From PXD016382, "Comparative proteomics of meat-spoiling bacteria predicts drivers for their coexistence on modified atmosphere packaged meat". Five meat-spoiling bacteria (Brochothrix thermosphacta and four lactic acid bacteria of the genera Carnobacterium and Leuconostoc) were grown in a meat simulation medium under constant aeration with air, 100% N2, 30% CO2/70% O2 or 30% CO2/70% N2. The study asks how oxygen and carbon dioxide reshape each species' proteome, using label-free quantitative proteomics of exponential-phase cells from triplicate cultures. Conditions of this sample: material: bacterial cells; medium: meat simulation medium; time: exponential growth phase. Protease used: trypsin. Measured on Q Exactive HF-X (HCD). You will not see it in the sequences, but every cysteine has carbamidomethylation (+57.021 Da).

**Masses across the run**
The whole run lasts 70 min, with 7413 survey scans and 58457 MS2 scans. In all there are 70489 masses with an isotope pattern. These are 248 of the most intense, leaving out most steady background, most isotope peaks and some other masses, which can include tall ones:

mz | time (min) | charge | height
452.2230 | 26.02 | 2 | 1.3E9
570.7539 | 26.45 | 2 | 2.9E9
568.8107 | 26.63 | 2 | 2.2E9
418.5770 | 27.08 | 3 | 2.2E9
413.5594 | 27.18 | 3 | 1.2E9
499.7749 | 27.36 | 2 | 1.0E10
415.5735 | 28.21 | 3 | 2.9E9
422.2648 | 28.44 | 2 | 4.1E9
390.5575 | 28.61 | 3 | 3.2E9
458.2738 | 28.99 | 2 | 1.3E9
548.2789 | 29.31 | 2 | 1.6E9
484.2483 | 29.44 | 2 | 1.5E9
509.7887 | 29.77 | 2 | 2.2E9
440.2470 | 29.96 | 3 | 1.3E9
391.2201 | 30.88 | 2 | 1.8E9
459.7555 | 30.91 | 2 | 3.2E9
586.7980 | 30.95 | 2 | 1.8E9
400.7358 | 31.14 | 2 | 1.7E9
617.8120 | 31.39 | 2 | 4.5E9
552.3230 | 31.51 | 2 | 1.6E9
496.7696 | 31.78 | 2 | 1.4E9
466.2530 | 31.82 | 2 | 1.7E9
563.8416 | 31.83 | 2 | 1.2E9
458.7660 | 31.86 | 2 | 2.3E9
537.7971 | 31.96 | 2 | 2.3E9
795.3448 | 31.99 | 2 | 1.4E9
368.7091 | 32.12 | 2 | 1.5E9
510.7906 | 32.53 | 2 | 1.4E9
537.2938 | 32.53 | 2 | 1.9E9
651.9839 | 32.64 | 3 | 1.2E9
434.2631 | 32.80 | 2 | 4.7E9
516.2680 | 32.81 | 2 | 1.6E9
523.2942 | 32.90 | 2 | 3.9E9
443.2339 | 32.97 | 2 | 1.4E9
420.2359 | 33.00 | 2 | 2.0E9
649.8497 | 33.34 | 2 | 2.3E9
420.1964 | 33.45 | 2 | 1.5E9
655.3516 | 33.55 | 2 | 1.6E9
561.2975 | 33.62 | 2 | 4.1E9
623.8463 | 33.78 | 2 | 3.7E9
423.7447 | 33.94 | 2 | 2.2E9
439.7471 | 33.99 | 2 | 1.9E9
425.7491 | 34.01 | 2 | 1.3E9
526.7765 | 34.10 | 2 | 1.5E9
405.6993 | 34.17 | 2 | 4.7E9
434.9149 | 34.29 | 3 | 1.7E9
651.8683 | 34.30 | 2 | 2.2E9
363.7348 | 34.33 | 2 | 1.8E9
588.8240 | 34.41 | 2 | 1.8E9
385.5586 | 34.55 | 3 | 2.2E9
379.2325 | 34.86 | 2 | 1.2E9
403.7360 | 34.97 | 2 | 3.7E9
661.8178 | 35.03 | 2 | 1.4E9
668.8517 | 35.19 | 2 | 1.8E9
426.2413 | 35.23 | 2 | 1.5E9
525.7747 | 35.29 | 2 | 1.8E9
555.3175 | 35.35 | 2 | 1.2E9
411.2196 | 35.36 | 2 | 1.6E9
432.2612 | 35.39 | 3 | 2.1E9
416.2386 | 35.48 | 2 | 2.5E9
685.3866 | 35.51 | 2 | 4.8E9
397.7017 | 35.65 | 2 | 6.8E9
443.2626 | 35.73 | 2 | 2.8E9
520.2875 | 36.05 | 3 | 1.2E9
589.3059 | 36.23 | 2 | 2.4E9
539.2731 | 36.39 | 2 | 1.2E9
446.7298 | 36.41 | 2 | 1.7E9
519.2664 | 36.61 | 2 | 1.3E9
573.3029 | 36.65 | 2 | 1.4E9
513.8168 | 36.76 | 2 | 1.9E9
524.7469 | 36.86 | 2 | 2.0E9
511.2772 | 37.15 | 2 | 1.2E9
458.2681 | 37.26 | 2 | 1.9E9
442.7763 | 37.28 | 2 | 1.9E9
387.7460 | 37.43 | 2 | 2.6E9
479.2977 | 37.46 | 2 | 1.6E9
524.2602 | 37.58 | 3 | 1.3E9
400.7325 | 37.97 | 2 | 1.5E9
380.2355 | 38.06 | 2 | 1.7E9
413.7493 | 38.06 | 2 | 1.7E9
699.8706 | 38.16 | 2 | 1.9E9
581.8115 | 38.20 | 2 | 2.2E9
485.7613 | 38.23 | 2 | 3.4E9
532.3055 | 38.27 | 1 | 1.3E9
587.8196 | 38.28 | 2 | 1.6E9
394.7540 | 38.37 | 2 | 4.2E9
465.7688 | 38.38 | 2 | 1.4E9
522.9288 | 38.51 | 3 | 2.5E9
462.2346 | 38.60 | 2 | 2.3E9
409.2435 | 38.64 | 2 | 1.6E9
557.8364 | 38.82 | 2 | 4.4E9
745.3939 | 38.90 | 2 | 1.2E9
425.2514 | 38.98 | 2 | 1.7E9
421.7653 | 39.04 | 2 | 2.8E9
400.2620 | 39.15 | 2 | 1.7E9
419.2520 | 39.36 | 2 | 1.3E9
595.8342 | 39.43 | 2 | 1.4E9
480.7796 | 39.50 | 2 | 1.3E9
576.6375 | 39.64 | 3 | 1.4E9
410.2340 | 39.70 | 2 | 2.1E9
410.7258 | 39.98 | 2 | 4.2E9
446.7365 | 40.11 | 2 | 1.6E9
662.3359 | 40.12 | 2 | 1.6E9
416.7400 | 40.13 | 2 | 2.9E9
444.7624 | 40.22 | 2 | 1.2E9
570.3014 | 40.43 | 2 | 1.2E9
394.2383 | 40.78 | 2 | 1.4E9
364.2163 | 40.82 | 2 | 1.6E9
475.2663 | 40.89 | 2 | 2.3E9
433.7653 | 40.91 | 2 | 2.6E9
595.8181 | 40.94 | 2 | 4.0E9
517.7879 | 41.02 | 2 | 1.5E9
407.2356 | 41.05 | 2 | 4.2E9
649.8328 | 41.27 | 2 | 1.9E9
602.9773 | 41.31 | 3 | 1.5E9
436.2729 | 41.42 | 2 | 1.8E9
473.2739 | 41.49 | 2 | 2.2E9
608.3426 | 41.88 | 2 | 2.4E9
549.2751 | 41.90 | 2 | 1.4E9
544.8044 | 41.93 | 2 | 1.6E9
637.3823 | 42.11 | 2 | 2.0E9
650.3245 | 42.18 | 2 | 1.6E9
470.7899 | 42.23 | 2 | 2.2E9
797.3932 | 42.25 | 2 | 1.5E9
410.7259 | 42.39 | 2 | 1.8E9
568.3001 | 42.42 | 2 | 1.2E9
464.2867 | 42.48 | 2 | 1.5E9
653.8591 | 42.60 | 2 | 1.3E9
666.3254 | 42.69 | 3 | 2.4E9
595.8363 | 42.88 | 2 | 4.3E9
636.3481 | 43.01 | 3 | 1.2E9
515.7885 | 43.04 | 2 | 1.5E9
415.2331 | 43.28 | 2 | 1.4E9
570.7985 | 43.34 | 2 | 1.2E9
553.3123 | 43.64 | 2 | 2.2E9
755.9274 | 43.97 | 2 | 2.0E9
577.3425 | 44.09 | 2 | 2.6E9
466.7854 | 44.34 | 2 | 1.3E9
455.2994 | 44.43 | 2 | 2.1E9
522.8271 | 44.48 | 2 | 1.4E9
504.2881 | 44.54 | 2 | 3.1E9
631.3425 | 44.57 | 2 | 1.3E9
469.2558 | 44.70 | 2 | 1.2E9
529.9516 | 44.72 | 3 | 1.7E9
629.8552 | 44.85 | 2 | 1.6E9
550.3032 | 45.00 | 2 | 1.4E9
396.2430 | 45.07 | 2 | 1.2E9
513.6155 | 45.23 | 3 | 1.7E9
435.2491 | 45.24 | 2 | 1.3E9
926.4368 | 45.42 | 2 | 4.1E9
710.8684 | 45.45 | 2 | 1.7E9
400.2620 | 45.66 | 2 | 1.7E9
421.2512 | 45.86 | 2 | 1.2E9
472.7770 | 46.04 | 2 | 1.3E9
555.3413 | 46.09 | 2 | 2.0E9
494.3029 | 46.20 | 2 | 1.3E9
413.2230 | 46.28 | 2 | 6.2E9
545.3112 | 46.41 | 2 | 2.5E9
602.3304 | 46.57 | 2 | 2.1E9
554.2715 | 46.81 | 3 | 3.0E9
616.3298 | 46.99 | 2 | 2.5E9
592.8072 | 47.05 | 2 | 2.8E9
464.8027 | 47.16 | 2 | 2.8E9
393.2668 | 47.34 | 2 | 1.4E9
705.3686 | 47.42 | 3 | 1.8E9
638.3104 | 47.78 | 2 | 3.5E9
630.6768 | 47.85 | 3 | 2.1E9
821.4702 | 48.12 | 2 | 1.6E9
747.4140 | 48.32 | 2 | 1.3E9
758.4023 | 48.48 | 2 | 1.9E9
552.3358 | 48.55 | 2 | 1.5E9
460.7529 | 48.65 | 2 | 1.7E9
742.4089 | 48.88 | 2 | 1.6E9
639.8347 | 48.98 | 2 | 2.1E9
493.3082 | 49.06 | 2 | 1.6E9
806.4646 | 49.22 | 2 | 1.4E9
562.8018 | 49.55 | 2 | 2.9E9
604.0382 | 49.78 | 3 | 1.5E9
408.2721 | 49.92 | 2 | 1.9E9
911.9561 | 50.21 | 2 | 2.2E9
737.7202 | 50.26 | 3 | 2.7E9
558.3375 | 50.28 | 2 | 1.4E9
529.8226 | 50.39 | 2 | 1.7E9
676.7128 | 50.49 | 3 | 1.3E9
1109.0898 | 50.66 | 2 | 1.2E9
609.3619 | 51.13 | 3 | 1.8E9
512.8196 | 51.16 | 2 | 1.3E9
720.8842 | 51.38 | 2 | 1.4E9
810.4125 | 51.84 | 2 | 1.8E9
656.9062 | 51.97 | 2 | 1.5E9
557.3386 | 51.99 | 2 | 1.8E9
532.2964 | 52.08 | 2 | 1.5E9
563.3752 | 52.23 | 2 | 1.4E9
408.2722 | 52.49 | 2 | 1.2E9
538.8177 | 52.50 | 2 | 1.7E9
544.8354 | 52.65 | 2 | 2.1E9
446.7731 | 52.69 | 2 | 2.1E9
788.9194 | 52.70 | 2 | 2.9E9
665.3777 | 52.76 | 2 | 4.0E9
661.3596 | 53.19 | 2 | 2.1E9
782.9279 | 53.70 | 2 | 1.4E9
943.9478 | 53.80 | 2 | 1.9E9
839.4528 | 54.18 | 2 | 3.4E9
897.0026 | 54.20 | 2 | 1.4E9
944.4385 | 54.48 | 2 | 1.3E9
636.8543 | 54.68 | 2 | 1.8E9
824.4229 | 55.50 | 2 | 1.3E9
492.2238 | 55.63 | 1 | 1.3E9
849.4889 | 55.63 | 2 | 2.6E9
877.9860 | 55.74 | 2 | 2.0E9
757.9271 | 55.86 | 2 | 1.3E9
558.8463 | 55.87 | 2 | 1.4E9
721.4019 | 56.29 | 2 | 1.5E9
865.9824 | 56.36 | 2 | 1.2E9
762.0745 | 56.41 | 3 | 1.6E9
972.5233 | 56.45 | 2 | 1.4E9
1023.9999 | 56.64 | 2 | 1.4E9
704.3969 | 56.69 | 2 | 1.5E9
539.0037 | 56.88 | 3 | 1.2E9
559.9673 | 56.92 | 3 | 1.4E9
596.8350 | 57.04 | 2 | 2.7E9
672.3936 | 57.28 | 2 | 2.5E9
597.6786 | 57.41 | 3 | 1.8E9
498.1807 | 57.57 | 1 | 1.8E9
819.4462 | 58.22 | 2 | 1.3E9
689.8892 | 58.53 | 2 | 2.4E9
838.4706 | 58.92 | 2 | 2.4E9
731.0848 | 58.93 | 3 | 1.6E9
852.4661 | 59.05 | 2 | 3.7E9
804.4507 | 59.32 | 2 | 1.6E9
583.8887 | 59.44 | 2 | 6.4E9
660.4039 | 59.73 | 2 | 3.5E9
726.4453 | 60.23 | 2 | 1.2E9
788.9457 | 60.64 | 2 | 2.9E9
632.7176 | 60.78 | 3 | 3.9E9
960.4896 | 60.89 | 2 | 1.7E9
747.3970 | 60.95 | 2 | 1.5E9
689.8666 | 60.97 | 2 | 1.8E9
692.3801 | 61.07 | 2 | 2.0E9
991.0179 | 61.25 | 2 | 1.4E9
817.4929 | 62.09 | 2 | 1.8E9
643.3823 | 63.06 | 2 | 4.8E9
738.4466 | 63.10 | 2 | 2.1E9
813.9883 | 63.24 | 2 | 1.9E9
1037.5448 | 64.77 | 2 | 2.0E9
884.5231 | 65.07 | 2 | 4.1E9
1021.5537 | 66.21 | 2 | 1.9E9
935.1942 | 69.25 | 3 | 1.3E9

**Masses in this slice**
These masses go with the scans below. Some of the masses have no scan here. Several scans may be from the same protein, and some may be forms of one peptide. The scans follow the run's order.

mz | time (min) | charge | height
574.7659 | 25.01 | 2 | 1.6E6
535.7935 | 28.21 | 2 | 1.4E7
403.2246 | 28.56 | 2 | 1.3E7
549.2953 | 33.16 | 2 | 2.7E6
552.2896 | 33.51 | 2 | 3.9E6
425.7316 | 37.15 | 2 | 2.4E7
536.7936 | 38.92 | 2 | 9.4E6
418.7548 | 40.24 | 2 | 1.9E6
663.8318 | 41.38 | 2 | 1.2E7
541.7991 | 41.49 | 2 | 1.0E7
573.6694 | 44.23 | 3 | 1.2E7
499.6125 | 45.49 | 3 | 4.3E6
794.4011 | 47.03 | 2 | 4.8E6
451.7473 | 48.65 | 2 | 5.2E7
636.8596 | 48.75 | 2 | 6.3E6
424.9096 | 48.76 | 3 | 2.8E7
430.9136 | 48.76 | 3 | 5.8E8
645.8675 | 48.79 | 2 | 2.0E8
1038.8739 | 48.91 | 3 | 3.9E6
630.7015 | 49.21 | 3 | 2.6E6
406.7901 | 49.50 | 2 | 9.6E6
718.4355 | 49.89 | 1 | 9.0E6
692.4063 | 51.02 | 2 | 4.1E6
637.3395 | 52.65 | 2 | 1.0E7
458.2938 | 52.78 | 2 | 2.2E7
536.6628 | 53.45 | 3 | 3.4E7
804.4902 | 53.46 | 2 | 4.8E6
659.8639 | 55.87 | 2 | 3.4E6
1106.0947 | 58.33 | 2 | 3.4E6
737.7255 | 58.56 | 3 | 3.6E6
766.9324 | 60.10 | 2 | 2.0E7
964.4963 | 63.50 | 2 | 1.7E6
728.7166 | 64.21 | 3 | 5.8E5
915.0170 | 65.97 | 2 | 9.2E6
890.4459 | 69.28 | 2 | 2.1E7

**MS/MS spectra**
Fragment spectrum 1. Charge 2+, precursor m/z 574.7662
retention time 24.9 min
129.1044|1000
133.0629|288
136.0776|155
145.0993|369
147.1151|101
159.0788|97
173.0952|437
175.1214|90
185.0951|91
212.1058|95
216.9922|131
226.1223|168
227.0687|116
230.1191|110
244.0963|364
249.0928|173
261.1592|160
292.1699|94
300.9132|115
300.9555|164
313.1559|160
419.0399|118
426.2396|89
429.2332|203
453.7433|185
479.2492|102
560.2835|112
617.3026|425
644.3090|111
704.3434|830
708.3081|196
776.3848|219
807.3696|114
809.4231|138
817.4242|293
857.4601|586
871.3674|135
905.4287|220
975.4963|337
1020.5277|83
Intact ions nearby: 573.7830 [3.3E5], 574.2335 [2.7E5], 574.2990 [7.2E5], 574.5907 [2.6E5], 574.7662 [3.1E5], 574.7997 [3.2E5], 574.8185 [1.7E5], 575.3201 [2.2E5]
Interpreted peaks:
147.12  y1 +K
261.16  y2 +N
776.38  y7
905.43  y8 +E
244.10  b2 +DQ
129.10  y1-H2O
227.07  b2-NH3
First choice: DQESIDEANK 0.90
Protein: Bifunctional purine biosynthesis protein PurH (purH, A0A1D2KN07)
Probable co-eluting peptide: TAGTLSGGEAQR (2+), giving b2 173.10, y1 175.12, y5 560.28, y7 704.34, y8 817.42, y10 975.50

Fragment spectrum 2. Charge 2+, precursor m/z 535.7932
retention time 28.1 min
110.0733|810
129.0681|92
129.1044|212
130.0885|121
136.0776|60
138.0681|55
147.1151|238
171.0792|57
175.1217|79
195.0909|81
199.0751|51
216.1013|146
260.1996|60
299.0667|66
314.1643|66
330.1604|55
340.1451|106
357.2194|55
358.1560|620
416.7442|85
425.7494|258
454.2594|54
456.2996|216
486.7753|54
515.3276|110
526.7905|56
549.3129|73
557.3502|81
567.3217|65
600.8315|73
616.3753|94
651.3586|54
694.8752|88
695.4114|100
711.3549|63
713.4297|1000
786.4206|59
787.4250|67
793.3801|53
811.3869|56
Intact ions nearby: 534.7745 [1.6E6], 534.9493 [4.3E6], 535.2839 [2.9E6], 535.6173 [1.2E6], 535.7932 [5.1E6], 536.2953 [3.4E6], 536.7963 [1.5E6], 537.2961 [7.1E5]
Interpreted peaks:
147.12  y1 +K
260.20  y2 +L
515.33  y5 +GPT
616.38  y6 +T
713.43  y7 +P
357.22  y7(2+)
425.75  y8(2+) +H
454.26  y9(2+) +G
358.16  b3 +YGH
811.39  b8
129.10  y1-H2O
130.09  y1-NH3
416.74  y8-H2O(2+)
340.15  b3-H2O
793.38  b8-H2O
330.16  a3
526.79  p-H2O(2+)
195.09  internal GH
567.32  internal PTGPTL
110.07  immonium H
136.08  immonium Y
First choice: YGHPTGPTLK 0.99
Protein: MBL fold metallo-hydrolase (CNY62_11615, A0A1D2LHJ4)

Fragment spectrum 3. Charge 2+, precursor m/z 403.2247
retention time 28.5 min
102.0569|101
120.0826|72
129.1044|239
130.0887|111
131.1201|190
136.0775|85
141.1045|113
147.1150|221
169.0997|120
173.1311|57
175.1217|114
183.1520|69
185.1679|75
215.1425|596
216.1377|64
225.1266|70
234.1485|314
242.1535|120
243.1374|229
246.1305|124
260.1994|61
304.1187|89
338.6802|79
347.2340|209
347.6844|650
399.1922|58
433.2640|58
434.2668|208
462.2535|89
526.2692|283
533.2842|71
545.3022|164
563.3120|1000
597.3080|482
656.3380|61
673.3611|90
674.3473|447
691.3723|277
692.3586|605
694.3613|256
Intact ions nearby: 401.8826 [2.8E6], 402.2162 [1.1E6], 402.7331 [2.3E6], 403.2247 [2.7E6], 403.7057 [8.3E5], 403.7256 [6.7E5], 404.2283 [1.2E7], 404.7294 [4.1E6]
Interpreted peaks:
147.12  y1 +K
234.15  y2 +S
347.23  y3 +L
434.27  y4 +S
563.31  y5 +E
692.36  y6 +E
243.14  b2 +LE
129.10  y1-H2O
130.09  y1-NH3
216.14  y2-H2O
545.30  y5-H2O
674.35  y6-H2O
225.13  b2-H2O
215.14  a2
102.06  immonium E
First choice: LEESLSK 0.95
Protein: Porphobilinogen deaminase (hemC, A0A1D2LKC4)

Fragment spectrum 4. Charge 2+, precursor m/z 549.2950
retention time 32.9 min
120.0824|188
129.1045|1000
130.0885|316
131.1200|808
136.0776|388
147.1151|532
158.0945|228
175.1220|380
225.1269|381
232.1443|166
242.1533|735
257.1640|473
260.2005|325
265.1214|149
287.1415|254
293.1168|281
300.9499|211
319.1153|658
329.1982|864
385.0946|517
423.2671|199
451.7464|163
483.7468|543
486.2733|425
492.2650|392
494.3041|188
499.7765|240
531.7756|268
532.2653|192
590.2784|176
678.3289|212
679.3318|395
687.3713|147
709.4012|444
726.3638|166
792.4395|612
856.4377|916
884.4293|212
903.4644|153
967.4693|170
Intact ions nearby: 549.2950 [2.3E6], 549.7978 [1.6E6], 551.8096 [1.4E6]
Interpreted peaks:
147.12  y1 +K
260.20  y2 +L
423.27  y3 +Y
494.30  y4 +A
709.40  y6 +SQ
856.44  y7 +M(+15.99)
242.15  b2 +LQ
129.10  y1-H2O
130.09  y1-NH3
792.44  y7-CH4SO
967.47  y8-NH3
483.75  y8-H2O(2+)
225.13  b2-NH3
287.14  internal SQA
136.08  immonium Y
First choice: LQM(+15.99)SQAYLK 0.99
Protein: Transcriptional regulator (CNY62_10265, A0A1D2LFT7)

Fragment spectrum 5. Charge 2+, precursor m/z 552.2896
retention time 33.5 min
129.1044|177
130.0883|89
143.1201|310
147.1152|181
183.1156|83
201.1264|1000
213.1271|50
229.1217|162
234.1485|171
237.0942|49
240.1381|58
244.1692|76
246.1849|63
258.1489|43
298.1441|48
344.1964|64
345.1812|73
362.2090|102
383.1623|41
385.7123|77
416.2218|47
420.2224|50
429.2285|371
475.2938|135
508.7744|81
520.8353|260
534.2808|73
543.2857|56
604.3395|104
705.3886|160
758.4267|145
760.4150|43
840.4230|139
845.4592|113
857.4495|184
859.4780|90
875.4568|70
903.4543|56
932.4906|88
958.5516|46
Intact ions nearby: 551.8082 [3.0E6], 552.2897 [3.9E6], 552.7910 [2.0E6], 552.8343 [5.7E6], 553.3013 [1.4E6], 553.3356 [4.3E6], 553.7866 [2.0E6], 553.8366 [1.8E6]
Interpreted peaks:
147.12  y1 +K
234.15  y2 +S
362.21  y3 +Q
475.29  y4 +I
604.34  y5 +E
705.39  y6 +T
875.46  y8 +ST(-18.01)
229.12  b2 +DL
129.10  y1-H2O
130.09  y1-NH3
344.20  y3-H2O
345.18  y3-NH3
385.71  y7-H2O(2+)
857.45  y8-H2O
429.23  y8-H2O(2+)
298.14  b3-H2O
201.13  a2
543.29  p-H2O(2+)
First choice: DLST(-18.01)TEIQSK 0.50; DLS(-18.01)TTEIQSK 0.40
Protein: Large ribosomal subunit protein uL29 (rpmC, A0A1D2L5H8)

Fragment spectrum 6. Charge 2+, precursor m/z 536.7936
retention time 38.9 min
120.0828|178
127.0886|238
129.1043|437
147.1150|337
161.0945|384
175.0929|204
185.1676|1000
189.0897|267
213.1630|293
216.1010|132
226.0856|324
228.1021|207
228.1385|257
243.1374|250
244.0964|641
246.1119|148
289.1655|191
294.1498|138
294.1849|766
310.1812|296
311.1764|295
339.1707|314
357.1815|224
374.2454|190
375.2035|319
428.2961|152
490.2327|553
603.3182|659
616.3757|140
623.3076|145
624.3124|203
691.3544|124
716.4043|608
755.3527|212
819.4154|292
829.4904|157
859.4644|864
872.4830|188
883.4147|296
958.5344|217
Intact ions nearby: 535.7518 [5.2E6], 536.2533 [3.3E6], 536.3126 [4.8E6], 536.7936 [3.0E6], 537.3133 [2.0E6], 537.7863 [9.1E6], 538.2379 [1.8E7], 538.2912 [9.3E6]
Interpreted peaks:
147.12  y1 +K
375.20  y4 +GGN
490.23  y5 +D
603.32  y6 +I
716.40  y7 +L
829.49  y8 +I
244.10  b2 +EN
357.18  b3 +I
129.10  y1-H2O
226.09  b2-H2O
339.17  b3-H2O
216.10  a2
First choice: ENILIDGGNK 0.99
Protein: MBL fold metallo-hydrolase (CNY62_11615, A0A1D2LHJ4)
Probable co-eluting peptide: IVDQLEAGVK (2+), giving b2 213.16, y4 374.25, y6 616.38, y8 859.46, y9 958.53

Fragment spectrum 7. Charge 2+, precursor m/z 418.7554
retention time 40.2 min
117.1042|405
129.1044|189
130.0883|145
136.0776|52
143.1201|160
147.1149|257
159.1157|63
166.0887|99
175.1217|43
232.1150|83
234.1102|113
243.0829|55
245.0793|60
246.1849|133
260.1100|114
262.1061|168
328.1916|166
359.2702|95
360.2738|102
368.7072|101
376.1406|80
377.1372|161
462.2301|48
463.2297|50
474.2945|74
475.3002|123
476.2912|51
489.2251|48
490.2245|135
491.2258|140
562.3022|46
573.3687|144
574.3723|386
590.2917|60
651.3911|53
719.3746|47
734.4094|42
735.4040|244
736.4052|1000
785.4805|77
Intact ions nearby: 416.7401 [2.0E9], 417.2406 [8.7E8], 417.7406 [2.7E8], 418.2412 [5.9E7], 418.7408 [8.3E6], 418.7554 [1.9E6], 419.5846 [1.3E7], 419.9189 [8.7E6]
Interpreted peaks:
147.11  y1 +K
246.18  y2 +V
359.27  y3 +I
474.29  y4 +D
130.09  y1-NH3
136.08  immonium Y
First choice: KAYDIVK 0.85
Protein: Osmoprotectant ABC transporter substrate-binding protein (RAK27_09280, A0AAW9JUA5, Carnobacterium maltaromaticum)

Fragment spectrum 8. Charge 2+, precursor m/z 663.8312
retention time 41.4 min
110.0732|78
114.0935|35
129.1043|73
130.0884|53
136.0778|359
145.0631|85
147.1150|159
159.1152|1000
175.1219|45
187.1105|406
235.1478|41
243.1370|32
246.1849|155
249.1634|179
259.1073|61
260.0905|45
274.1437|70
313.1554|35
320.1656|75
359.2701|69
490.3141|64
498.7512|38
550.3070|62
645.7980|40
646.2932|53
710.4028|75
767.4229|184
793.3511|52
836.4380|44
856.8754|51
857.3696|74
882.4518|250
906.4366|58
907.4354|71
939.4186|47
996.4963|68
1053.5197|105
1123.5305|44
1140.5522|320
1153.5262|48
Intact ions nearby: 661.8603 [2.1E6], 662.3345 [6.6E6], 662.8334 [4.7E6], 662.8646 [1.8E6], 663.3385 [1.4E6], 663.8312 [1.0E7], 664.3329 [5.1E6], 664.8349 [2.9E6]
Interpreted peaks:
147.12  y1 +K
246.18  y2 +V
359.27  y3 +I
490.31  y4 +M
710.40  y6 +GY
767.42  y7 +G
882.45  y8 +N(+0.98)
996.50  y9 +N
498.75  y9(2+)
1053.52  y10 +G
1140.55  y11 +S
187.11  b2 +SV
274.14  b3 +S
129.10  y1-H2O
130.09  y1-NH3
1123.53  y11-NH3
313.16  b4-H2O
159.12  a2
145.06  internal SG
259.11  internal SGN
136.08  immonium Y
First choice: SVSGNN(+0.98)GGYMIVK 0.99
Protein: Transcriptional regulator (CNY62_10265, A0A1D2LFT7)

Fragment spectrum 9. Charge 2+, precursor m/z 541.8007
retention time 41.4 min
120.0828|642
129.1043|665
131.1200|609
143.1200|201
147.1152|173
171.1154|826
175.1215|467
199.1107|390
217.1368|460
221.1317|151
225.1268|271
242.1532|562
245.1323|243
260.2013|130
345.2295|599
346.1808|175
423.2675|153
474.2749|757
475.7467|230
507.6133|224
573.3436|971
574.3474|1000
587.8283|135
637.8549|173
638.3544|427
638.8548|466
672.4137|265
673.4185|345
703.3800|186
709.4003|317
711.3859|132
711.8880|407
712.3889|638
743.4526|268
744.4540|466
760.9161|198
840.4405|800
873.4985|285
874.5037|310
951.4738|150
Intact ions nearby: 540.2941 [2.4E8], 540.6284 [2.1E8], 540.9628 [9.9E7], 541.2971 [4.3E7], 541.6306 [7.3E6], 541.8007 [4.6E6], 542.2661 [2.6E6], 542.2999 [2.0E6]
Interpreted peaks:
147.12  y1 +K
260.20  y2 +L
423.27  y3 +Y
709.40  y6 +SQA
840.44  y7 +M
242.15  b2 +LQ
129.10  y1-H2O
951.47  y8-NH3
475.75  y8-H2O(2+)
225.13  b2-NH3
First choice: LQMSQAYLK selected as M+1 0.99
Protein: Transcriptional regulator (CNY62_10265, A0A1D2LFT7)

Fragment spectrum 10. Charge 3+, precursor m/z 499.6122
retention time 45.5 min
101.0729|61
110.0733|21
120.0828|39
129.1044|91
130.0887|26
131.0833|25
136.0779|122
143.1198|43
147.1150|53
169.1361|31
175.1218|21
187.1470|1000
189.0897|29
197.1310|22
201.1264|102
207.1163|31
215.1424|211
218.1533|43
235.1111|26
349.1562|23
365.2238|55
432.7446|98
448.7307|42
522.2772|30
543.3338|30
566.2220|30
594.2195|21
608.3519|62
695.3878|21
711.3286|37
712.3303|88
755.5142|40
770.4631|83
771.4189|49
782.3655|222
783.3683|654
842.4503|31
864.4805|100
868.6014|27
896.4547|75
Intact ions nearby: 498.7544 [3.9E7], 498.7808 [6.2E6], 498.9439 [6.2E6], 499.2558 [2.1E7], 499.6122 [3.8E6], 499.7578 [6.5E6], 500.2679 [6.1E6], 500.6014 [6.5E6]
Interpreted peaks:
147.12  y1 +K
608.35  y5
771.42  y6 +Y
842.45  y7 +A
201.13  b2 +VT
129.10  y1-H2O
130.09  y1-NH3
522.28  b5-H2O
110.07  immonium H
120.08  immonium F
136.08  immonium Y
First choice: VTHTTIAYSNFLK selected as M+2 0.90
Protein: MBL fold metallo-hydrolase (CNY62_11615, A0A1D2LHJ4)

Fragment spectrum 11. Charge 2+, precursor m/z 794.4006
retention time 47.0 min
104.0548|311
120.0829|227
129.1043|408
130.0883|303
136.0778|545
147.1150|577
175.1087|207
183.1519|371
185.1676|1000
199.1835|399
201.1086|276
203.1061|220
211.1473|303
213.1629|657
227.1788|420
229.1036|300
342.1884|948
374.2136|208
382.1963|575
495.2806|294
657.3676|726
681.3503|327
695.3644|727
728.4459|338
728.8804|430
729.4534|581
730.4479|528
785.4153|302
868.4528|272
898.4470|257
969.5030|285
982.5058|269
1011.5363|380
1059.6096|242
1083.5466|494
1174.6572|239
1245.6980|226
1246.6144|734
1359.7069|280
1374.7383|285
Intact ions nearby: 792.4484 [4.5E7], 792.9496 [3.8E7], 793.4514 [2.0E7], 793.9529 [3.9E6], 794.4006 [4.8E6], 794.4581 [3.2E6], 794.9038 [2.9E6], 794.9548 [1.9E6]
Interpreted peaks:
147.12  y1 +K
868.45  y8
969.50  y9 +T
1083.55  y10 +N
1246.61  y11 +Y
1359.71  y12 +I
728.88  y13(2+) +P
229.10  b2 +MP
342.19  b3 +I
129.10  y1-H2O
130.09  y1-NH3
201.11  a2
374.21  internal PIY
104.05  immonium M
136.08  immonium Y
First choice: MPIYNTSVASDYVK 0.99
Protein: Bifunctional purine biosynthesis protein PurH (purH, A0A1D2KN07)

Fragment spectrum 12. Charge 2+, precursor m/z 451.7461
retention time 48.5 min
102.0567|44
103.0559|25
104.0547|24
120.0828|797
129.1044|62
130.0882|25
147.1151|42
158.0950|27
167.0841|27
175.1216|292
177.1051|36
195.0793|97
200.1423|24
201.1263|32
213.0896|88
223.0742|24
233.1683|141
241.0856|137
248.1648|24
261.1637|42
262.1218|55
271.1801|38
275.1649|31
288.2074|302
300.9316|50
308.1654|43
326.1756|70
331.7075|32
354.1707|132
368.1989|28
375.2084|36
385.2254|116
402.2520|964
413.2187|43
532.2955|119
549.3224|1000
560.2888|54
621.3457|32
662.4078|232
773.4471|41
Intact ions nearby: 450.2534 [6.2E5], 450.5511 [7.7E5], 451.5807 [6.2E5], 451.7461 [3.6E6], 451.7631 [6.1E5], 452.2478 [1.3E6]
Interpreted peaks:
175.12  y1 +R
288.21  y2 +L
402.25  y3 +N
549.32  y4 +F
275.16  y4(2+)
662.41  y5 +L
331.71  y5(2+)
241.09  b2 +(-18.01)-EE
354.17  b3 +L
158.10  y1-NH3
271.18  y2-NH3
385.23  y3-NH3
532.30  y4-NH3
773.45  y6-H2O
223.07  b2-H2O
213.09  a2
326.18  a3
233.17  internal LF-CO
261.16  internal LF
262.12  internal FN
375.21  internal LFN
102.06  immonium E
120.08  immonium F
First choice: (-18.01)-EELFNLR 0.75
Protein: Large ribosomal subunit protein uL29 (rpmC, A0A1D2L5H8), if the peptide is right

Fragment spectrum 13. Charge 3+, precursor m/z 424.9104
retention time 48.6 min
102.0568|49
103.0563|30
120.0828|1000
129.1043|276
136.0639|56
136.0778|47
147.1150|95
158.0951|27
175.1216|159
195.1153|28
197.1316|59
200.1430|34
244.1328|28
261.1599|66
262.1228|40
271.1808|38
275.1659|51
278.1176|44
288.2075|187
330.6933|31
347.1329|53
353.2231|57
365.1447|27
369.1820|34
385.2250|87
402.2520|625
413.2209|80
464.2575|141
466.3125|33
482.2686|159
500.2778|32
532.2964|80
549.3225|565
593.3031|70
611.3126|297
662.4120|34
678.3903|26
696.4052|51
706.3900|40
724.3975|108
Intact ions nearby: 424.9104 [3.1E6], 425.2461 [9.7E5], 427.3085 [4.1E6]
Interpreted peaks:
175.12  y1 +R
288.21  y2 +L
402.25  y3 +N
549.32  y4 +F
275.17  y4(2+)
662.41  y5 +L
353.22  b3 +(-18.01)-ELK
482.27  b4 +E
611.31  b5 +E
724.40  b6 +L
158.10  y1-NH3
271.18  y2-NH3
385.23  y3-NH3
532.30  y4-NH3
464.26  b4-H2O
593.30  b5-H2O
706.39  b6-H2O
197.13  a2
696.41  a6
262.12  internal FN
500.28  internal LKEE
102.06  immonium E
120.08  immonium F
First choice: (-18.01)-ELKEELFNLR 0.70
Protein: Large ribosomal subunit protein uL29 (rpmC, A0A1D2L5H8), if the peptide is right

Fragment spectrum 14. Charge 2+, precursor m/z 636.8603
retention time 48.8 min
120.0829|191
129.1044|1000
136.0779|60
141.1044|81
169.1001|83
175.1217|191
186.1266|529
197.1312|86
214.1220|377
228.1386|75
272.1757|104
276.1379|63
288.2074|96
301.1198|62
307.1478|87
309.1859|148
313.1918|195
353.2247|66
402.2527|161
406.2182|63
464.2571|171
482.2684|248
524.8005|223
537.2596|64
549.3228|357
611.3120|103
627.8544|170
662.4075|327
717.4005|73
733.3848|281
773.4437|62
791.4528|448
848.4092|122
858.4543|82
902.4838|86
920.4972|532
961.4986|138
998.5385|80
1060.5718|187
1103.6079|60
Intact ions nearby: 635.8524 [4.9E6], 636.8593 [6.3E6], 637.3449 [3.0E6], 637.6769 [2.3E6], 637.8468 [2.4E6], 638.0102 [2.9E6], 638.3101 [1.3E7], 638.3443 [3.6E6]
Interpreted peaks:
175.12  y1 +R
288.21  y2 +L
402.25  y3 +N
549.32  y4 +F
662.41  y5 +L
791.45  y6 +E
920.50  y7 +E
524.80  y8(2+) +K
353.22  b3 +(-18.01)-ELK
482.27  b4 +E
611.31  b5 +E
773.44  y6-H2O
902.48  y7-H2O
464.26  b4-H2O
197.13  a2
627.85  p-H2O(2+)
228.14  internal NL
120.08  immonium F
First choice: (-18.01)-ELKEELFNLR 0.75
Protein: Large ribosomal subunit protein uL29 (rpmC, A0A1D2L5H8), if the peptide is right

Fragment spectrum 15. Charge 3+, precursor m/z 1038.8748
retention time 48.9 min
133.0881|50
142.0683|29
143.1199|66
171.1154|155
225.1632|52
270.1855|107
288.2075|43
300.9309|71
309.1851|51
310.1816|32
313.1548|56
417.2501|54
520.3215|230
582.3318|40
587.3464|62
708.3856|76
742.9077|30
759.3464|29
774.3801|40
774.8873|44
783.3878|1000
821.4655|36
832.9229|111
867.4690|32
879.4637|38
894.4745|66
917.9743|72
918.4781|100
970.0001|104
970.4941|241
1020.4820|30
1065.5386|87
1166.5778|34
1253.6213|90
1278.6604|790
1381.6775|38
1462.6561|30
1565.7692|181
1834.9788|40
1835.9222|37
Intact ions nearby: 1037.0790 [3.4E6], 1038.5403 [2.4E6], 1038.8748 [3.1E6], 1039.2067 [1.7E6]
Interpreted peaks: nothing assigned
First choice: no confident match

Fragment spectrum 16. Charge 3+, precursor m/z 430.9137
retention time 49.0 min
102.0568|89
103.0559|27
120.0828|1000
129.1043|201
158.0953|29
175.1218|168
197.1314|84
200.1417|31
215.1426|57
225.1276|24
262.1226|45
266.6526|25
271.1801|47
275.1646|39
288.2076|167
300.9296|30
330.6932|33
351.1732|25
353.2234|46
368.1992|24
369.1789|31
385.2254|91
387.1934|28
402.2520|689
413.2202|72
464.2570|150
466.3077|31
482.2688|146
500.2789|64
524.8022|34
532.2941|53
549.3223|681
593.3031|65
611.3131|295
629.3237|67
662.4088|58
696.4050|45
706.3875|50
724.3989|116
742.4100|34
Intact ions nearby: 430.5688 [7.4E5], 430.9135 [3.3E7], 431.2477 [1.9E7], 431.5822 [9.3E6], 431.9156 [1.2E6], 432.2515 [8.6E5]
Interpreted peaks:
175.12  y1 +R
288.21  y2 +L
402.25  y3 +N
549.32  y4 +F
275.16  y4(2+)
662.41  y5 +L
524.80  y8(2+) +KEE
500.28  b4
629.32  b5 +E
742.41  b6 +L
158.10  y1-NH3
271.18  y2-NH3
385.23  y3-NH3
532.29  y4-NH3
266.65  y4-NH3(2+)
225.13  b2-H2O
353.22  b3-H2O
482.27  b4-H2O
611.31  b5-H2O
724.40  b6-H2O
102.06  a1
215.14  a2
262.12  internal FN
387.19  internal KEE
120.08  immonium F
First choice: ELKEELFNLR 0.99
Protein: Large ribosomal subunit protein uL29 (rpmC, A0A1D2L5H8)

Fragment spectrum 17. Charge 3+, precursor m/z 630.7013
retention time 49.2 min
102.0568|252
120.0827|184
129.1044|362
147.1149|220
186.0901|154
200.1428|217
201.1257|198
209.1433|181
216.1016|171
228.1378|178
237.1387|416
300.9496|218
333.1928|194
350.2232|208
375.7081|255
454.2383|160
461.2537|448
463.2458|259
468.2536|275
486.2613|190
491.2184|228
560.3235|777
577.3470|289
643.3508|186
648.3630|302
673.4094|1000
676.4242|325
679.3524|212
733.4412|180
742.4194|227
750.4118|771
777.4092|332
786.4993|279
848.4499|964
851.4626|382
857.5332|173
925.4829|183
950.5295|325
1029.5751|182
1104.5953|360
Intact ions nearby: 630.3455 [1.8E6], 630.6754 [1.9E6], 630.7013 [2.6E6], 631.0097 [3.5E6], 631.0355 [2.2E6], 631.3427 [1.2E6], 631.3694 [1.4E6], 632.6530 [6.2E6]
Interpreted peaks:
333.19  y3 +TGR
461.25  y4 +Q
560.32  y5 +V
673.41  y6 +L
786.50  y7 +I
857.53  y8 +A
1029.58  y10 +GD
237.14  b2 +VH
350.22  b3 +I
676.42  b6 +INV
733.44  b7 +G
1104.60  b11
648.36  y13-H2O(2+)
209.14  a2
186.09  internal GQ
200.14  internal IN-CO
228.14  internal IN
First choice: VHIINVGQGDAILVQTGR 0.99
Protein: MBL fold metallo-hydrolase (CNY62_11615, A0A1D2LHJ4)
Probable co-eluting peptide: EDKIPNLEVTPTYEIK (3+), giving y1 147.11, b4 486.26, y6 750.41, y7 851.46, y8 950.53

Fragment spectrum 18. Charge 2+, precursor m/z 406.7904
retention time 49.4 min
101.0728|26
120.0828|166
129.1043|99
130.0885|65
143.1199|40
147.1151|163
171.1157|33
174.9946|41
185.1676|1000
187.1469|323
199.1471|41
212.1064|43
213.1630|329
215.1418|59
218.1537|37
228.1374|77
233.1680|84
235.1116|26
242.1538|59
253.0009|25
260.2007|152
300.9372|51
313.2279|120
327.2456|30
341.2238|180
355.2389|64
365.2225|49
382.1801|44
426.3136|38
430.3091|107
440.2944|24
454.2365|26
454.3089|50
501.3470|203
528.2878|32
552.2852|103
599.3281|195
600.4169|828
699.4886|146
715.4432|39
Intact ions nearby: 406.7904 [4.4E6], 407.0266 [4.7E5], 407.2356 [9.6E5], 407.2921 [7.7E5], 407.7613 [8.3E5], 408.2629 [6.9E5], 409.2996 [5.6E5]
Interpreted peaks:
147.12  y1 +K
260.20  y2 +I
430.31  y4 +GL
501.35  y5 +A
600.42  y6 +V
699.49  y7 +V
213.16  b2 +LV
440.29  b5 +VAG
129.10  y1-H2O
130.09  y1-NH3
185.17  a2
143.12  internal VA-CO
171.12  internal VA
199.15  internal VV
228.14  internal VAG
242.15  internal AGL
341.22  internal VAGL
355.24  internal AGLI
First choice: LVVAGLIK 0.98
Protein: Transcriptional regulator (CNY62_10265, A0A1D2LFT7)

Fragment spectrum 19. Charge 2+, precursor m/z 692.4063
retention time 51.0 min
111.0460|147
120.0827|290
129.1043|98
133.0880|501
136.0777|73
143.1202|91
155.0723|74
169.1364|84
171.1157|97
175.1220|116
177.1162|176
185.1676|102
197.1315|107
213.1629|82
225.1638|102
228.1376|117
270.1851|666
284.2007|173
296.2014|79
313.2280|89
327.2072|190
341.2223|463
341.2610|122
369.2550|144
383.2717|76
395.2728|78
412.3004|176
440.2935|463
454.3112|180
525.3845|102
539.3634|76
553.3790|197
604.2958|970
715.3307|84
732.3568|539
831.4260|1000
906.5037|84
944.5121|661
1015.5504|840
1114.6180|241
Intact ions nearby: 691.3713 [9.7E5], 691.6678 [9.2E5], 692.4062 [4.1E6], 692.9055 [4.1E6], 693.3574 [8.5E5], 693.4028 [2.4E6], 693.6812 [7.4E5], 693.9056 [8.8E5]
Interpreted peaks:
175.12  y1 +R
604.30  y6
732.36  y7 +Q
831.43  y8 +V
944.51  y9 +I
1015.55  y10 +A
1114.62  y11 +V
270.19  b3 +VGI
369.26  b4 +V
440.29  b5 +A
553.38  b6 +I
715.33  y7-NH3
129.10  a2
341.26  a4
412.30  a5
525.38  a6
143.12  internal GI-CO
171.12  internal GI
185.17  internal IV-CO
213.16  internal IV
228.14  internal VQ
284.20  internal IVA
341.22  internal IVQ
383.27  internal VAIV
First choice: VGIVAIVQPGGSMR 0.99
Protein: Bifunctional purine biosynthesis protein PurH (purH, A0A1D2KN07)

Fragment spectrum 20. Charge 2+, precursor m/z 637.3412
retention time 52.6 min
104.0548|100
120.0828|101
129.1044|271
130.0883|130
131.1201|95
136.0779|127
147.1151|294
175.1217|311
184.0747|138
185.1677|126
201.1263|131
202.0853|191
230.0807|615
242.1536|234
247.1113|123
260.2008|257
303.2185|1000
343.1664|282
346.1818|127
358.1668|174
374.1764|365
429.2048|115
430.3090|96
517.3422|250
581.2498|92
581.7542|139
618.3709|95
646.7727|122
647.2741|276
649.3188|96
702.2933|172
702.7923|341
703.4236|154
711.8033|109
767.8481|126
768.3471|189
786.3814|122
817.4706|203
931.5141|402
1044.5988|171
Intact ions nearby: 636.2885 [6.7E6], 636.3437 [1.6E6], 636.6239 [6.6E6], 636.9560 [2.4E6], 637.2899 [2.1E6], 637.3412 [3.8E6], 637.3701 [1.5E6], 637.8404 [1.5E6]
Interpreted peaks:
147.12  y1 +K
260.20  y2 +L
430.31  y4 +AV
517.34  y5 +S
703.42  y6 +W
817.47  y7 +N
931.51  y8 +N
1044.60  y9 +L
230.08  b2 +ND
343.17  b3 +L
129.10  y1-H2O
130.09  y1-NH3
202.09  a2
First choice: NDLNNWSAVLK 0.99
Protein: MBL fold metallo-hydrolase (CNY62_11615, A0A1D2LHJ4)

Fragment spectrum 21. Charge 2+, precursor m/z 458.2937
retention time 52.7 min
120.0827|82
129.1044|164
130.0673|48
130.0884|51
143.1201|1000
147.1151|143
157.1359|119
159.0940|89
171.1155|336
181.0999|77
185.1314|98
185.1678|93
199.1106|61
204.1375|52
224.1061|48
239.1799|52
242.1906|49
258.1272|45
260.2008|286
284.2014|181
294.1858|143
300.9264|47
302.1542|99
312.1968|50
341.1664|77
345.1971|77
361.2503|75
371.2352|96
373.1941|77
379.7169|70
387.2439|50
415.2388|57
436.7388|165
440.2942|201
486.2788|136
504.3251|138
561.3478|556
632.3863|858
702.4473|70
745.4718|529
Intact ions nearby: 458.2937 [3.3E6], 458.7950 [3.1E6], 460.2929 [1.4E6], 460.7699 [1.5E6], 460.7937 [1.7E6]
Interpreted peaks:
147.12  y1 +K
260.20  y2 +L
504.33  y4 +PF
561.35  y5 +G
632.39  y6 +A
745.47  y7 +I
171.12  b2 +GI
284.20  b3 +I
129.10  y1-H2O
130.09  y1-NH3
242.19  y2-H2O
143.12  a2
157.14  internal IA-CO
185.13  internal IA
302.15  internal GPF
373.19  internal AGPF
415.24  internal GPFL
120.08  immonium F
First choice: GIIAGPFLK 0.99
Protein: Transcriptional regulator (CNY62_10265, A0A1D2LFT7)

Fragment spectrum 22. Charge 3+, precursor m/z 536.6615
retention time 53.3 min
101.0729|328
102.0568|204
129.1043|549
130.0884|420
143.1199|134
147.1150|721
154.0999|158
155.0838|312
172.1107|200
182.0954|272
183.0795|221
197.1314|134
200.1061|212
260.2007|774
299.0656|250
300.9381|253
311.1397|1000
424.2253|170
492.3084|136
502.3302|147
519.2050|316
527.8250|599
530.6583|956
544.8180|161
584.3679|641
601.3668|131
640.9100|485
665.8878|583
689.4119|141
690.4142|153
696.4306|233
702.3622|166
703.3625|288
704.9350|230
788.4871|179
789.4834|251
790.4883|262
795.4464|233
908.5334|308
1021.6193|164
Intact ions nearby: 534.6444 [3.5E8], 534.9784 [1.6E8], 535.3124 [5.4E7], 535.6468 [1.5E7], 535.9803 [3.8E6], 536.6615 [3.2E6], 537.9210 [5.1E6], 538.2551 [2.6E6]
Interpreted peaks:
147.12  y1 +K
260.20  y2 +I
502.33  y4 +LE
492.31  y8(2+)
527.83  y9(2+) +A
584.37  y10(2+) +L
640.91  y11(2+) +L
704.94  y12(2+) +Q
200.11  b2 +QA
129.10  y1-H2O
130.09  y1-NH3
696.43  y12-NH3(2+)
182.10  b2-H2O
183.08  b2-NH3
311.14  b3-NH3
424.23  b4-NH3
544.82  b10-H2O(2+)
601.37  b11-H2O(2+)
665.89  b12-H2O(2+)
101.07  a1
172.11  a2
530.66  p-H2O(3+)
102.06  immonium E
First choice: QAQLLALRPDLEIK 0.99
Protein: Porphobilinogen deaminase (hemC, A0A1D2LKC4)

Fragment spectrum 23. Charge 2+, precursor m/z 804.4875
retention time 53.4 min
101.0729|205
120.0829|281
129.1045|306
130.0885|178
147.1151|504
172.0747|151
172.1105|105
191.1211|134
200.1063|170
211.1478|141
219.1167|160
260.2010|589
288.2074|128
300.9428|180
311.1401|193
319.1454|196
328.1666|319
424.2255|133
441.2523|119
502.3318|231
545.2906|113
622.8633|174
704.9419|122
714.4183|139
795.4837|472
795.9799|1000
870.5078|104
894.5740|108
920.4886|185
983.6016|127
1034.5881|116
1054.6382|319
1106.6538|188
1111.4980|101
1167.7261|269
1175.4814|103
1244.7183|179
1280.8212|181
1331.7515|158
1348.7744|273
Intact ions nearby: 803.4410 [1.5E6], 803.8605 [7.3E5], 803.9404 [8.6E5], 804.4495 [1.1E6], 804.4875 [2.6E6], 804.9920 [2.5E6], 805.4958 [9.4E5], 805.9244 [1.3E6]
The same neutral mass as scan 22, in a different charge state and at about the same time. Shared peaks include that scan's b2, y1, y2, y4 and y12(2+).
Interpreted peaks:
147.12  y1 +K
260.20  y2 +I
502.33  y4 +LE
714.42  y6 +PD
983.60  y8 +LR
1054.64  y9 +A
1167.73  y10 +L
1280.82  y11 +L
704.94  y12(2+) +Q
200.11  b2 +QA
328.17  b3 +Q
441.25  b4 +L
894.57  b8
1106.65  b10 +PD
1348.77  b12 +LE
129.10  y1-H2O
130.09  y1-NH3
311.14  b3-NH3
424.23  b4-NH3
1331.75  b12-NH3
101.07  a1
172.11  a2
795.48  p-H2O(2+)
795.98  p-NH3(2+)
First choice: QAQLLALRPDLEIK 0.99
Protein: Porphobilinogen deaminase (hemC, A0A1D2LKC4)

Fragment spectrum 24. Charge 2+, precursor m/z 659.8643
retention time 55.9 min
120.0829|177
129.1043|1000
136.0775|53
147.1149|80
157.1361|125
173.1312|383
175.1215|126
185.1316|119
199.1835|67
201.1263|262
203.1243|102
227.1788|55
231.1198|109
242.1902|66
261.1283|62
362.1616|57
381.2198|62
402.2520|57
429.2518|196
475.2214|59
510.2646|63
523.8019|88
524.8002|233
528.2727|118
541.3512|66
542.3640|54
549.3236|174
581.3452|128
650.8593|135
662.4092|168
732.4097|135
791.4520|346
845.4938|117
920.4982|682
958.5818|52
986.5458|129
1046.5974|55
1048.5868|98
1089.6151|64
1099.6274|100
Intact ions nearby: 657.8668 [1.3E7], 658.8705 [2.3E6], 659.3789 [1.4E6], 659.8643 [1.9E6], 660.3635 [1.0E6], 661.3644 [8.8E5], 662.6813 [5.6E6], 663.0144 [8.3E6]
Against scan 16, this peptide measures about 27.99 Da heavier. The peaks in common include that scan's y1, y3, y4, y5 and y8(2+). Shifted by that mass: scan 16's b4 to 528.27.
Interpreted peaks:
175.12  y1 +R
402.25  y3 +NL
549.32  y4 +F
662.41  y5 +L
791.45  y6 +E
920.50  y7 +E
1048.59  y8 +K
524.80  y8(2+)
581.35  y9(2+) +L
528.27  b4
381.22  b3-H2O
510.26  b4-H2O
650.86  p-H2O(2+)
242.19  internal LK
120.08  immonium F
First choice: (+27.99)-ELKEELFNLR 0.85
Protein: Large ribosomal subunit protein uL29 (rpmC, A0A1D2L5H8)

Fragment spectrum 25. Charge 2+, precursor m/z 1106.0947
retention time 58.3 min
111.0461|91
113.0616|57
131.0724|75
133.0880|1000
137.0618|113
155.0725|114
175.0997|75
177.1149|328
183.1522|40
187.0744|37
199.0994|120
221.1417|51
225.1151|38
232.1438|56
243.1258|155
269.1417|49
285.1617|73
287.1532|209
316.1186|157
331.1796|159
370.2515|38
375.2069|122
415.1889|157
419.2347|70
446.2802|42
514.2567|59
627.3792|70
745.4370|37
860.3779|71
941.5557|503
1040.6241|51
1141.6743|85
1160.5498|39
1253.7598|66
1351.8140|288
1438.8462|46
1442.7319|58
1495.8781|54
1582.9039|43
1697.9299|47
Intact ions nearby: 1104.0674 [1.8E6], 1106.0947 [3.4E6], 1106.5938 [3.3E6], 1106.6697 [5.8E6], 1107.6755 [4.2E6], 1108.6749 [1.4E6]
Interpreted peaks:
1160.55  y10
First choice: LLEGPISLVEGMENEEPAKR 0.60; VSYQGWLPDNEILRHLNR selected as M+1 0.05
Protein: Rrf2 family transcriptional regulator (cymR, A0A1D2KB65), if the peptide is right

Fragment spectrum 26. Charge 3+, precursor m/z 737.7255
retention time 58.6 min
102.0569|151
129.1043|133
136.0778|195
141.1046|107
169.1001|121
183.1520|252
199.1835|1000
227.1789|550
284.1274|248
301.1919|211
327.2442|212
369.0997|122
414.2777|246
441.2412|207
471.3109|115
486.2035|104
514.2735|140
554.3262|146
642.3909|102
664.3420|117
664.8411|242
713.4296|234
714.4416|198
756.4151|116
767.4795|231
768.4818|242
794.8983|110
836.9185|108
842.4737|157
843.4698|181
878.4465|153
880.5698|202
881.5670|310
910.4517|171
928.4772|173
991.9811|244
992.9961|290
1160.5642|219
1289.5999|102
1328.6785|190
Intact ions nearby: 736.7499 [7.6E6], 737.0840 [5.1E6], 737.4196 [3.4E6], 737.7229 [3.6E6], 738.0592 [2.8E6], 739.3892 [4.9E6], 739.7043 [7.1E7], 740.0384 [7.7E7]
Interpreted peaks:
471.31  y4
1160.56  y10
1289.60  y11 +E
794.90  y14(2+) +SLV
928.48  y17(2+) +GPI
993.00  y18(2+) +E
227.18  b2 +LL
199.18  a2
284.13  internal EGP
102.06  immonium E
First choice: LLEGPISLVEGMENEEPAKR 0.90
Protein: Rrf2 family transcriptional regulator (cymR, A0A1D2KB65)

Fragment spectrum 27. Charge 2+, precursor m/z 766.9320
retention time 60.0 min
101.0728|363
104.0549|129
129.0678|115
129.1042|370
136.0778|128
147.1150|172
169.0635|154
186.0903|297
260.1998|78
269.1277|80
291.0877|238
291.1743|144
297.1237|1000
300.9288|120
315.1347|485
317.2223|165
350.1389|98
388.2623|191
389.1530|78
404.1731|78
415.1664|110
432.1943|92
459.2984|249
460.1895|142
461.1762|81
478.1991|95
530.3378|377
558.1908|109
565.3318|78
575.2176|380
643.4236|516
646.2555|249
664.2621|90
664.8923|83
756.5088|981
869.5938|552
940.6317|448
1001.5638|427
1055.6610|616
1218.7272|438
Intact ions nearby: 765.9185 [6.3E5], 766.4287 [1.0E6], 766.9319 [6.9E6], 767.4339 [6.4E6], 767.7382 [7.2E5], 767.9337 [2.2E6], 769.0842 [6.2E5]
Interpreted peaks:
147.12  y1 +K
260.20  y2 +L
317.22  y3 +G
388.26  y4 +A
459.30  y5 +A
530.34  y6 +A
643.42  y7 +L
756.51  y8 +I
869.59  y9 +I
940.63  y10 +A
1055.66  y11 +D
1218.73  y12 +Y
315.13  b3 +EGQ
478.20  b4 +Y
664.26  b6 +DA
129.10  y1-H2O
664.89  y13-H2O(2+)
169.06  b2-H2O
297.12  b3-H2O
460.19  b4-H2O
461.18  b4-NH3
575.22  b5-H2O
646.26  b6-H2O
129.07  internal AG
186.09  internal GQ
350.14  internal YDA
101.07  immonium Q
136.08  immonium Y
First choice: EGQYDAIILAAAGLK 0.99
Protein: Porphobilinogen deaminase (hemC, A0A1D2LKC4)

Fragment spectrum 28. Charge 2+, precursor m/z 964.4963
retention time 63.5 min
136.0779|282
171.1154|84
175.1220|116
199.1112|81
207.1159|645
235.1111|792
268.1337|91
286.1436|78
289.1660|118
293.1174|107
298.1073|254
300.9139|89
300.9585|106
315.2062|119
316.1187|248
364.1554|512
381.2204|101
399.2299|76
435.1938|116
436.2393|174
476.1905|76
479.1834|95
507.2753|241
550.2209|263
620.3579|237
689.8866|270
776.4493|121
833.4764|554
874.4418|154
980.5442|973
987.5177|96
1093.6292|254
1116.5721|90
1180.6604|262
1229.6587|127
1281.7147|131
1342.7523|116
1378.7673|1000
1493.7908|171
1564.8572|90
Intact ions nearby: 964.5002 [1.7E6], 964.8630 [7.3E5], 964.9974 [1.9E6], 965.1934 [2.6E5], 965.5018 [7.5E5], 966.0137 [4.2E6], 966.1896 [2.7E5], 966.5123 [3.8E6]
Interpreted peaks:
175.12  y1 +R
289.17  y2 +N
436.24  y3 +F
507.28  y4 +A
620.36  y5 +L
776.45  y7 +GV
833.48  y8 +G
980.54  y9 +F
1093.63  y10 +I
1180.66  y11 +S
1281.71  y12 +T
1378.77  y13 +P
689.89  y13(2+)
1493.79  y14 +D
235.11  b2 +AY
364.16  b3 +E
435.19  b4 +A
550.22  b5 +D
207.12  a2
171.12  internal PT-CO
199.11  internal PT
268.13  internal PTS-H2O
286.14  internal PTS
293.12  internal YE
298.11  internal EAD-H2O
316.12  internal EAD
399.23  internal PTSI
479.18  internal YEAD
136.08  immonium Y
First choice: AYEADPTSIFGGVLAFNR 0.99
Protein: Bifunctional purine biosynthesis protein PurH (purH, A0A1D2KN07)

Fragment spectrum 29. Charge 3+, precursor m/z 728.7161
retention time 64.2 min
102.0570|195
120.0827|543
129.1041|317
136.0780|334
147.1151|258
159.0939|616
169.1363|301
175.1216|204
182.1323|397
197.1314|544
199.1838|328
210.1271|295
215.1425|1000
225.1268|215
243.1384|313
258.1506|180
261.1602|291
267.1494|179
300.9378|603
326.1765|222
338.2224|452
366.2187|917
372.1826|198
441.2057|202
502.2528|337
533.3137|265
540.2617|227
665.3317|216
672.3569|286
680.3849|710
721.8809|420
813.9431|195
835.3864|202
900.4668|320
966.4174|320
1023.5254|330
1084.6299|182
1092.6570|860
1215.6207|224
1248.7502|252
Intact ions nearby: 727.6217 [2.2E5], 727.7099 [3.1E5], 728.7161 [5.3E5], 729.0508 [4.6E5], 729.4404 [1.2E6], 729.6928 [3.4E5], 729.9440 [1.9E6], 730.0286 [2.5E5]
Interpreted peaks:
147.12  y1 +K
502.25  y4 +HSM
672.36  y6 +AV
900.47  y8 +DI
1215.62  y11 +SDI
665.33  y12(2+) +N
721.88  y13(2+) +L
813.94  y15(2+) +AL
243.14  b2 +EI
372.18  b3 +E
129.10  y1-H2O
225.13  b2-H2O
102.06  a1
215.14  a2
159.09  immonium W
First choice: EIEWALLNSDIDIAVHSMK 0.99
Protein: Porphobilinogen deaminase (hemC, A0A1D2LKC4)

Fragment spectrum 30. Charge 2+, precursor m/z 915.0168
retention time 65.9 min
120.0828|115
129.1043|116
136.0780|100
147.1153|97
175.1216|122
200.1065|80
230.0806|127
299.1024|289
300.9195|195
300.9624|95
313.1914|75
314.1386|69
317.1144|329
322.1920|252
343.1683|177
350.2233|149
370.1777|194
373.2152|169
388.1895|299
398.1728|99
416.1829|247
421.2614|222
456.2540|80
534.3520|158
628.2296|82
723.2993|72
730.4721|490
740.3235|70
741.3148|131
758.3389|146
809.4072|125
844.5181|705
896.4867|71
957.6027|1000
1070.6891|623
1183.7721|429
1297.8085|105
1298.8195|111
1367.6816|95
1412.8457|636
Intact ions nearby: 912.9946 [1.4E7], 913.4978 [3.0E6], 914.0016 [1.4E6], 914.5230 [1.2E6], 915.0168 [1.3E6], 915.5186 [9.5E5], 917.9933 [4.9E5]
Interpreted peaks: nothing assigned
First choice: no peptide assigned

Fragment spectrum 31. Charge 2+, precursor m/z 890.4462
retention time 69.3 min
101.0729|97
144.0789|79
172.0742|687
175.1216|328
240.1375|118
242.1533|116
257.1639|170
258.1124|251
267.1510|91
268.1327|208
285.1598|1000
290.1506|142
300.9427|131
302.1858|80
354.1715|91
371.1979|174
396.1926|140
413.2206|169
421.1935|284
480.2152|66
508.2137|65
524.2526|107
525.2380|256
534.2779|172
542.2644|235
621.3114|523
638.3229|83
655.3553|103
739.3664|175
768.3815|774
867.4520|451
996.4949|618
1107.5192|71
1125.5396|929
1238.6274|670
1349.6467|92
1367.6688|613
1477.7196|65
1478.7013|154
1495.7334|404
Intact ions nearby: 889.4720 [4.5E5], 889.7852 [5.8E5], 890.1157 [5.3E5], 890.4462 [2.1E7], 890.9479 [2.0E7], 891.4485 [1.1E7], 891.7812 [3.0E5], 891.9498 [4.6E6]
Interpreted peaks:
175.12  y1 +R
290.15  y2 +D
421.19  y3 +M
534.28  y4 +L
621.31  y5 +S
768.38  y6 +F
867.45  y7 +V
996.49  y8 +E
1125.54  y9 +E
1238.63  y10 +L
1367.67  y11 +E
1495.73  y12 +Q
172.07  b2 +NG
285.16  b3 +L
413.22  b4 +Q
542.26  b5 +E
655.36  b6 +L
1477.72  y12-H2O
1478.70  y12-NH3
739.37  y12-H2O(2+)
267.15  b3-H2O
268.13  b3-NH3
396.19  b4-NH3
524.25  b5-H2O
525.24  b5-NH3
638.32  b6-NH3
144.08  a2
257.16  a3
242.15  internal LQ
258.11  internal QE
371.20  internal LQE
101.07  immonium Q
First choice: NGLQELEEVFSLMDR 0.99
Protein: Transcriptional regulator (CNY62_10265, A0A1D2LFT7)

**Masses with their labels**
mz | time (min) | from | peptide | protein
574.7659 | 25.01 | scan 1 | DQESIDEANK | purH
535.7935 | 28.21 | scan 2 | YGHPTGPTLK | MBL fold metallo-hydrolase (A0A1D2LHJ4)
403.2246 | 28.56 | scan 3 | LEESLSK | hemC
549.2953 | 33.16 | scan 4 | LQM(+15.99)SQAYLK | Transcriptional regulator (A0A1D2LFT7)
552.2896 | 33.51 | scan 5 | DLST(-18.01)TEIQSK (site uncertain) | rpmC
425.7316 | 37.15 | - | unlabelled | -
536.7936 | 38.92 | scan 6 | ENILIDGGNK | MBL fold metallo-hydrolase (A0A1D2LHJ4)
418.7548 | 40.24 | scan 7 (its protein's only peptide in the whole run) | KAYDIVK | Osmoprotectant ABC transporter substrate-binding protein (A0AAW9JUA5) (rests on one peptide)
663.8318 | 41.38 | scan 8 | SVSGNN(+0.98)GGYMIVK | Transcriptional regulator (A0A1D2LFT7)
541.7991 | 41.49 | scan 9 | LQMSQAYLK selected as M+1 | Transcriptional regulator (A0A1D2LFT7)
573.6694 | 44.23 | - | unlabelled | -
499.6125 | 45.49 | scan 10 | VTHTTIAYSNFLK selected as M+2 | MBL fold metallo-hydrolase (A0A1D2LHJ4)
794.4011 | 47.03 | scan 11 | MPIYNTSVASDYVK | purH
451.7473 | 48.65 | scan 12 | (-18.01)-EELFNLR (uncertain) | rpmC, if the peptide is right
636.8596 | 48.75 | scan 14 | (-18.01)-ELKEELFNLR (uncertain) | rpmC, if the peptide is right
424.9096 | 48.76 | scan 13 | (-18.01)-ELKEELFNLR (uncertain) | rpmC, if the peptide is right
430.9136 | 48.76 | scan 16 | ELKEELFNLR | rpmC
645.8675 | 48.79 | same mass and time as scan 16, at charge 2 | ELKEELFNLR | rpmC
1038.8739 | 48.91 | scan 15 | unlabelled | -
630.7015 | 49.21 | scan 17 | VHIINVGQGDAILVQTGR | MBL fold metallo-hydrolase (A0A1D2LHJ4)
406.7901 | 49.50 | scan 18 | LVVAGLIK | Transcriptional regulator (A0A1D2LFT7)
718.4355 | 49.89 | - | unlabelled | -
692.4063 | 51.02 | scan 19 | VGIVAIVQPGGSMR | purH
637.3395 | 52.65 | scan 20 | NDLNNWSAVLK | MBL fold metallo-hydrolase (A0A1D2LHJ4)
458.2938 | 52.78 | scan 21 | GIIAGPFLK | Transcriptional regulator (A0A1D2LFT7)
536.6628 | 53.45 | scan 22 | QAQLLALRPDLEIK | hemC
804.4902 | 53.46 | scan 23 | QAQLLALRPDLEIK | hemC
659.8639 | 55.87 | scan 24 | (+27.99)-ELKEELFNLR | rpmC
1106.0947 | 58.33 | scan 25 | LLEGPISLVEGMENEEPAKR (uncertain) | cymR, if the peptide is right
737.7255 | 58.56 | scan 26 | LLEGPISLVEGMENEEPAKR | cymR
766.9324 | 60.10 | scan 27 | EGQYDAIILAAAGLK | hemC
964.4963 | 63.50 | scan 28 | AYEADPTSIFGGVLAFNR | purH
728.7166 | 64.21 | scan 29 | EIEWALLNSDIDIAVHSMK | hemC
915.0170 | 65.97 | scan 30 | unlabelled | -
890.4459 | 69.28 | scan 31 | NGLQELEEVFSLMDR | Transcriptional regulator (A0A1D2LFT7)

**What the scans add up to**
- Scans 1, 11, 19 and 28: 4 peptides of Bifunctional purine biosynthesis protein PurH (purH, A0A1D2KN07). These scans cover residues 293-310, 352-365 and 474-497 of its 512 residues.
- Scans 2, 6, 10, 17 and 20: 5 peptides of MBL fold metallo-hydrolase (CNY62_11615, A0A1D2LHJ4). These scans cover residues 31-58, 109-121, 160-170 and 238-247 of its 279 residues.
- Scans 3, 22, 23, 27 and 29: 4 peptides of Porphobilinogen deaminase (hemC, A0A1D2LKC4). These scans cover residues 48-54, 64-82, 132-145 and 160-174 of its 308 residues.
- Scans 4, 8, 9, 18, 21 and 31: 5 peptides of Transcriptional regulator (CNY62_10265, A0A1D2LFT7). These scans cover residues 35-43, 49-69, 109-123 and 131-139 of its 166 residues.
- Scans 5, 16 and 24: 2 peptides of Large ribosomal subunit protein uL29 (rpmC, A0A1D2L5H8). These scans cover residues 8-17 and 20-29 of its 63 residues. Scans 12, 13 and 14 may belong here too.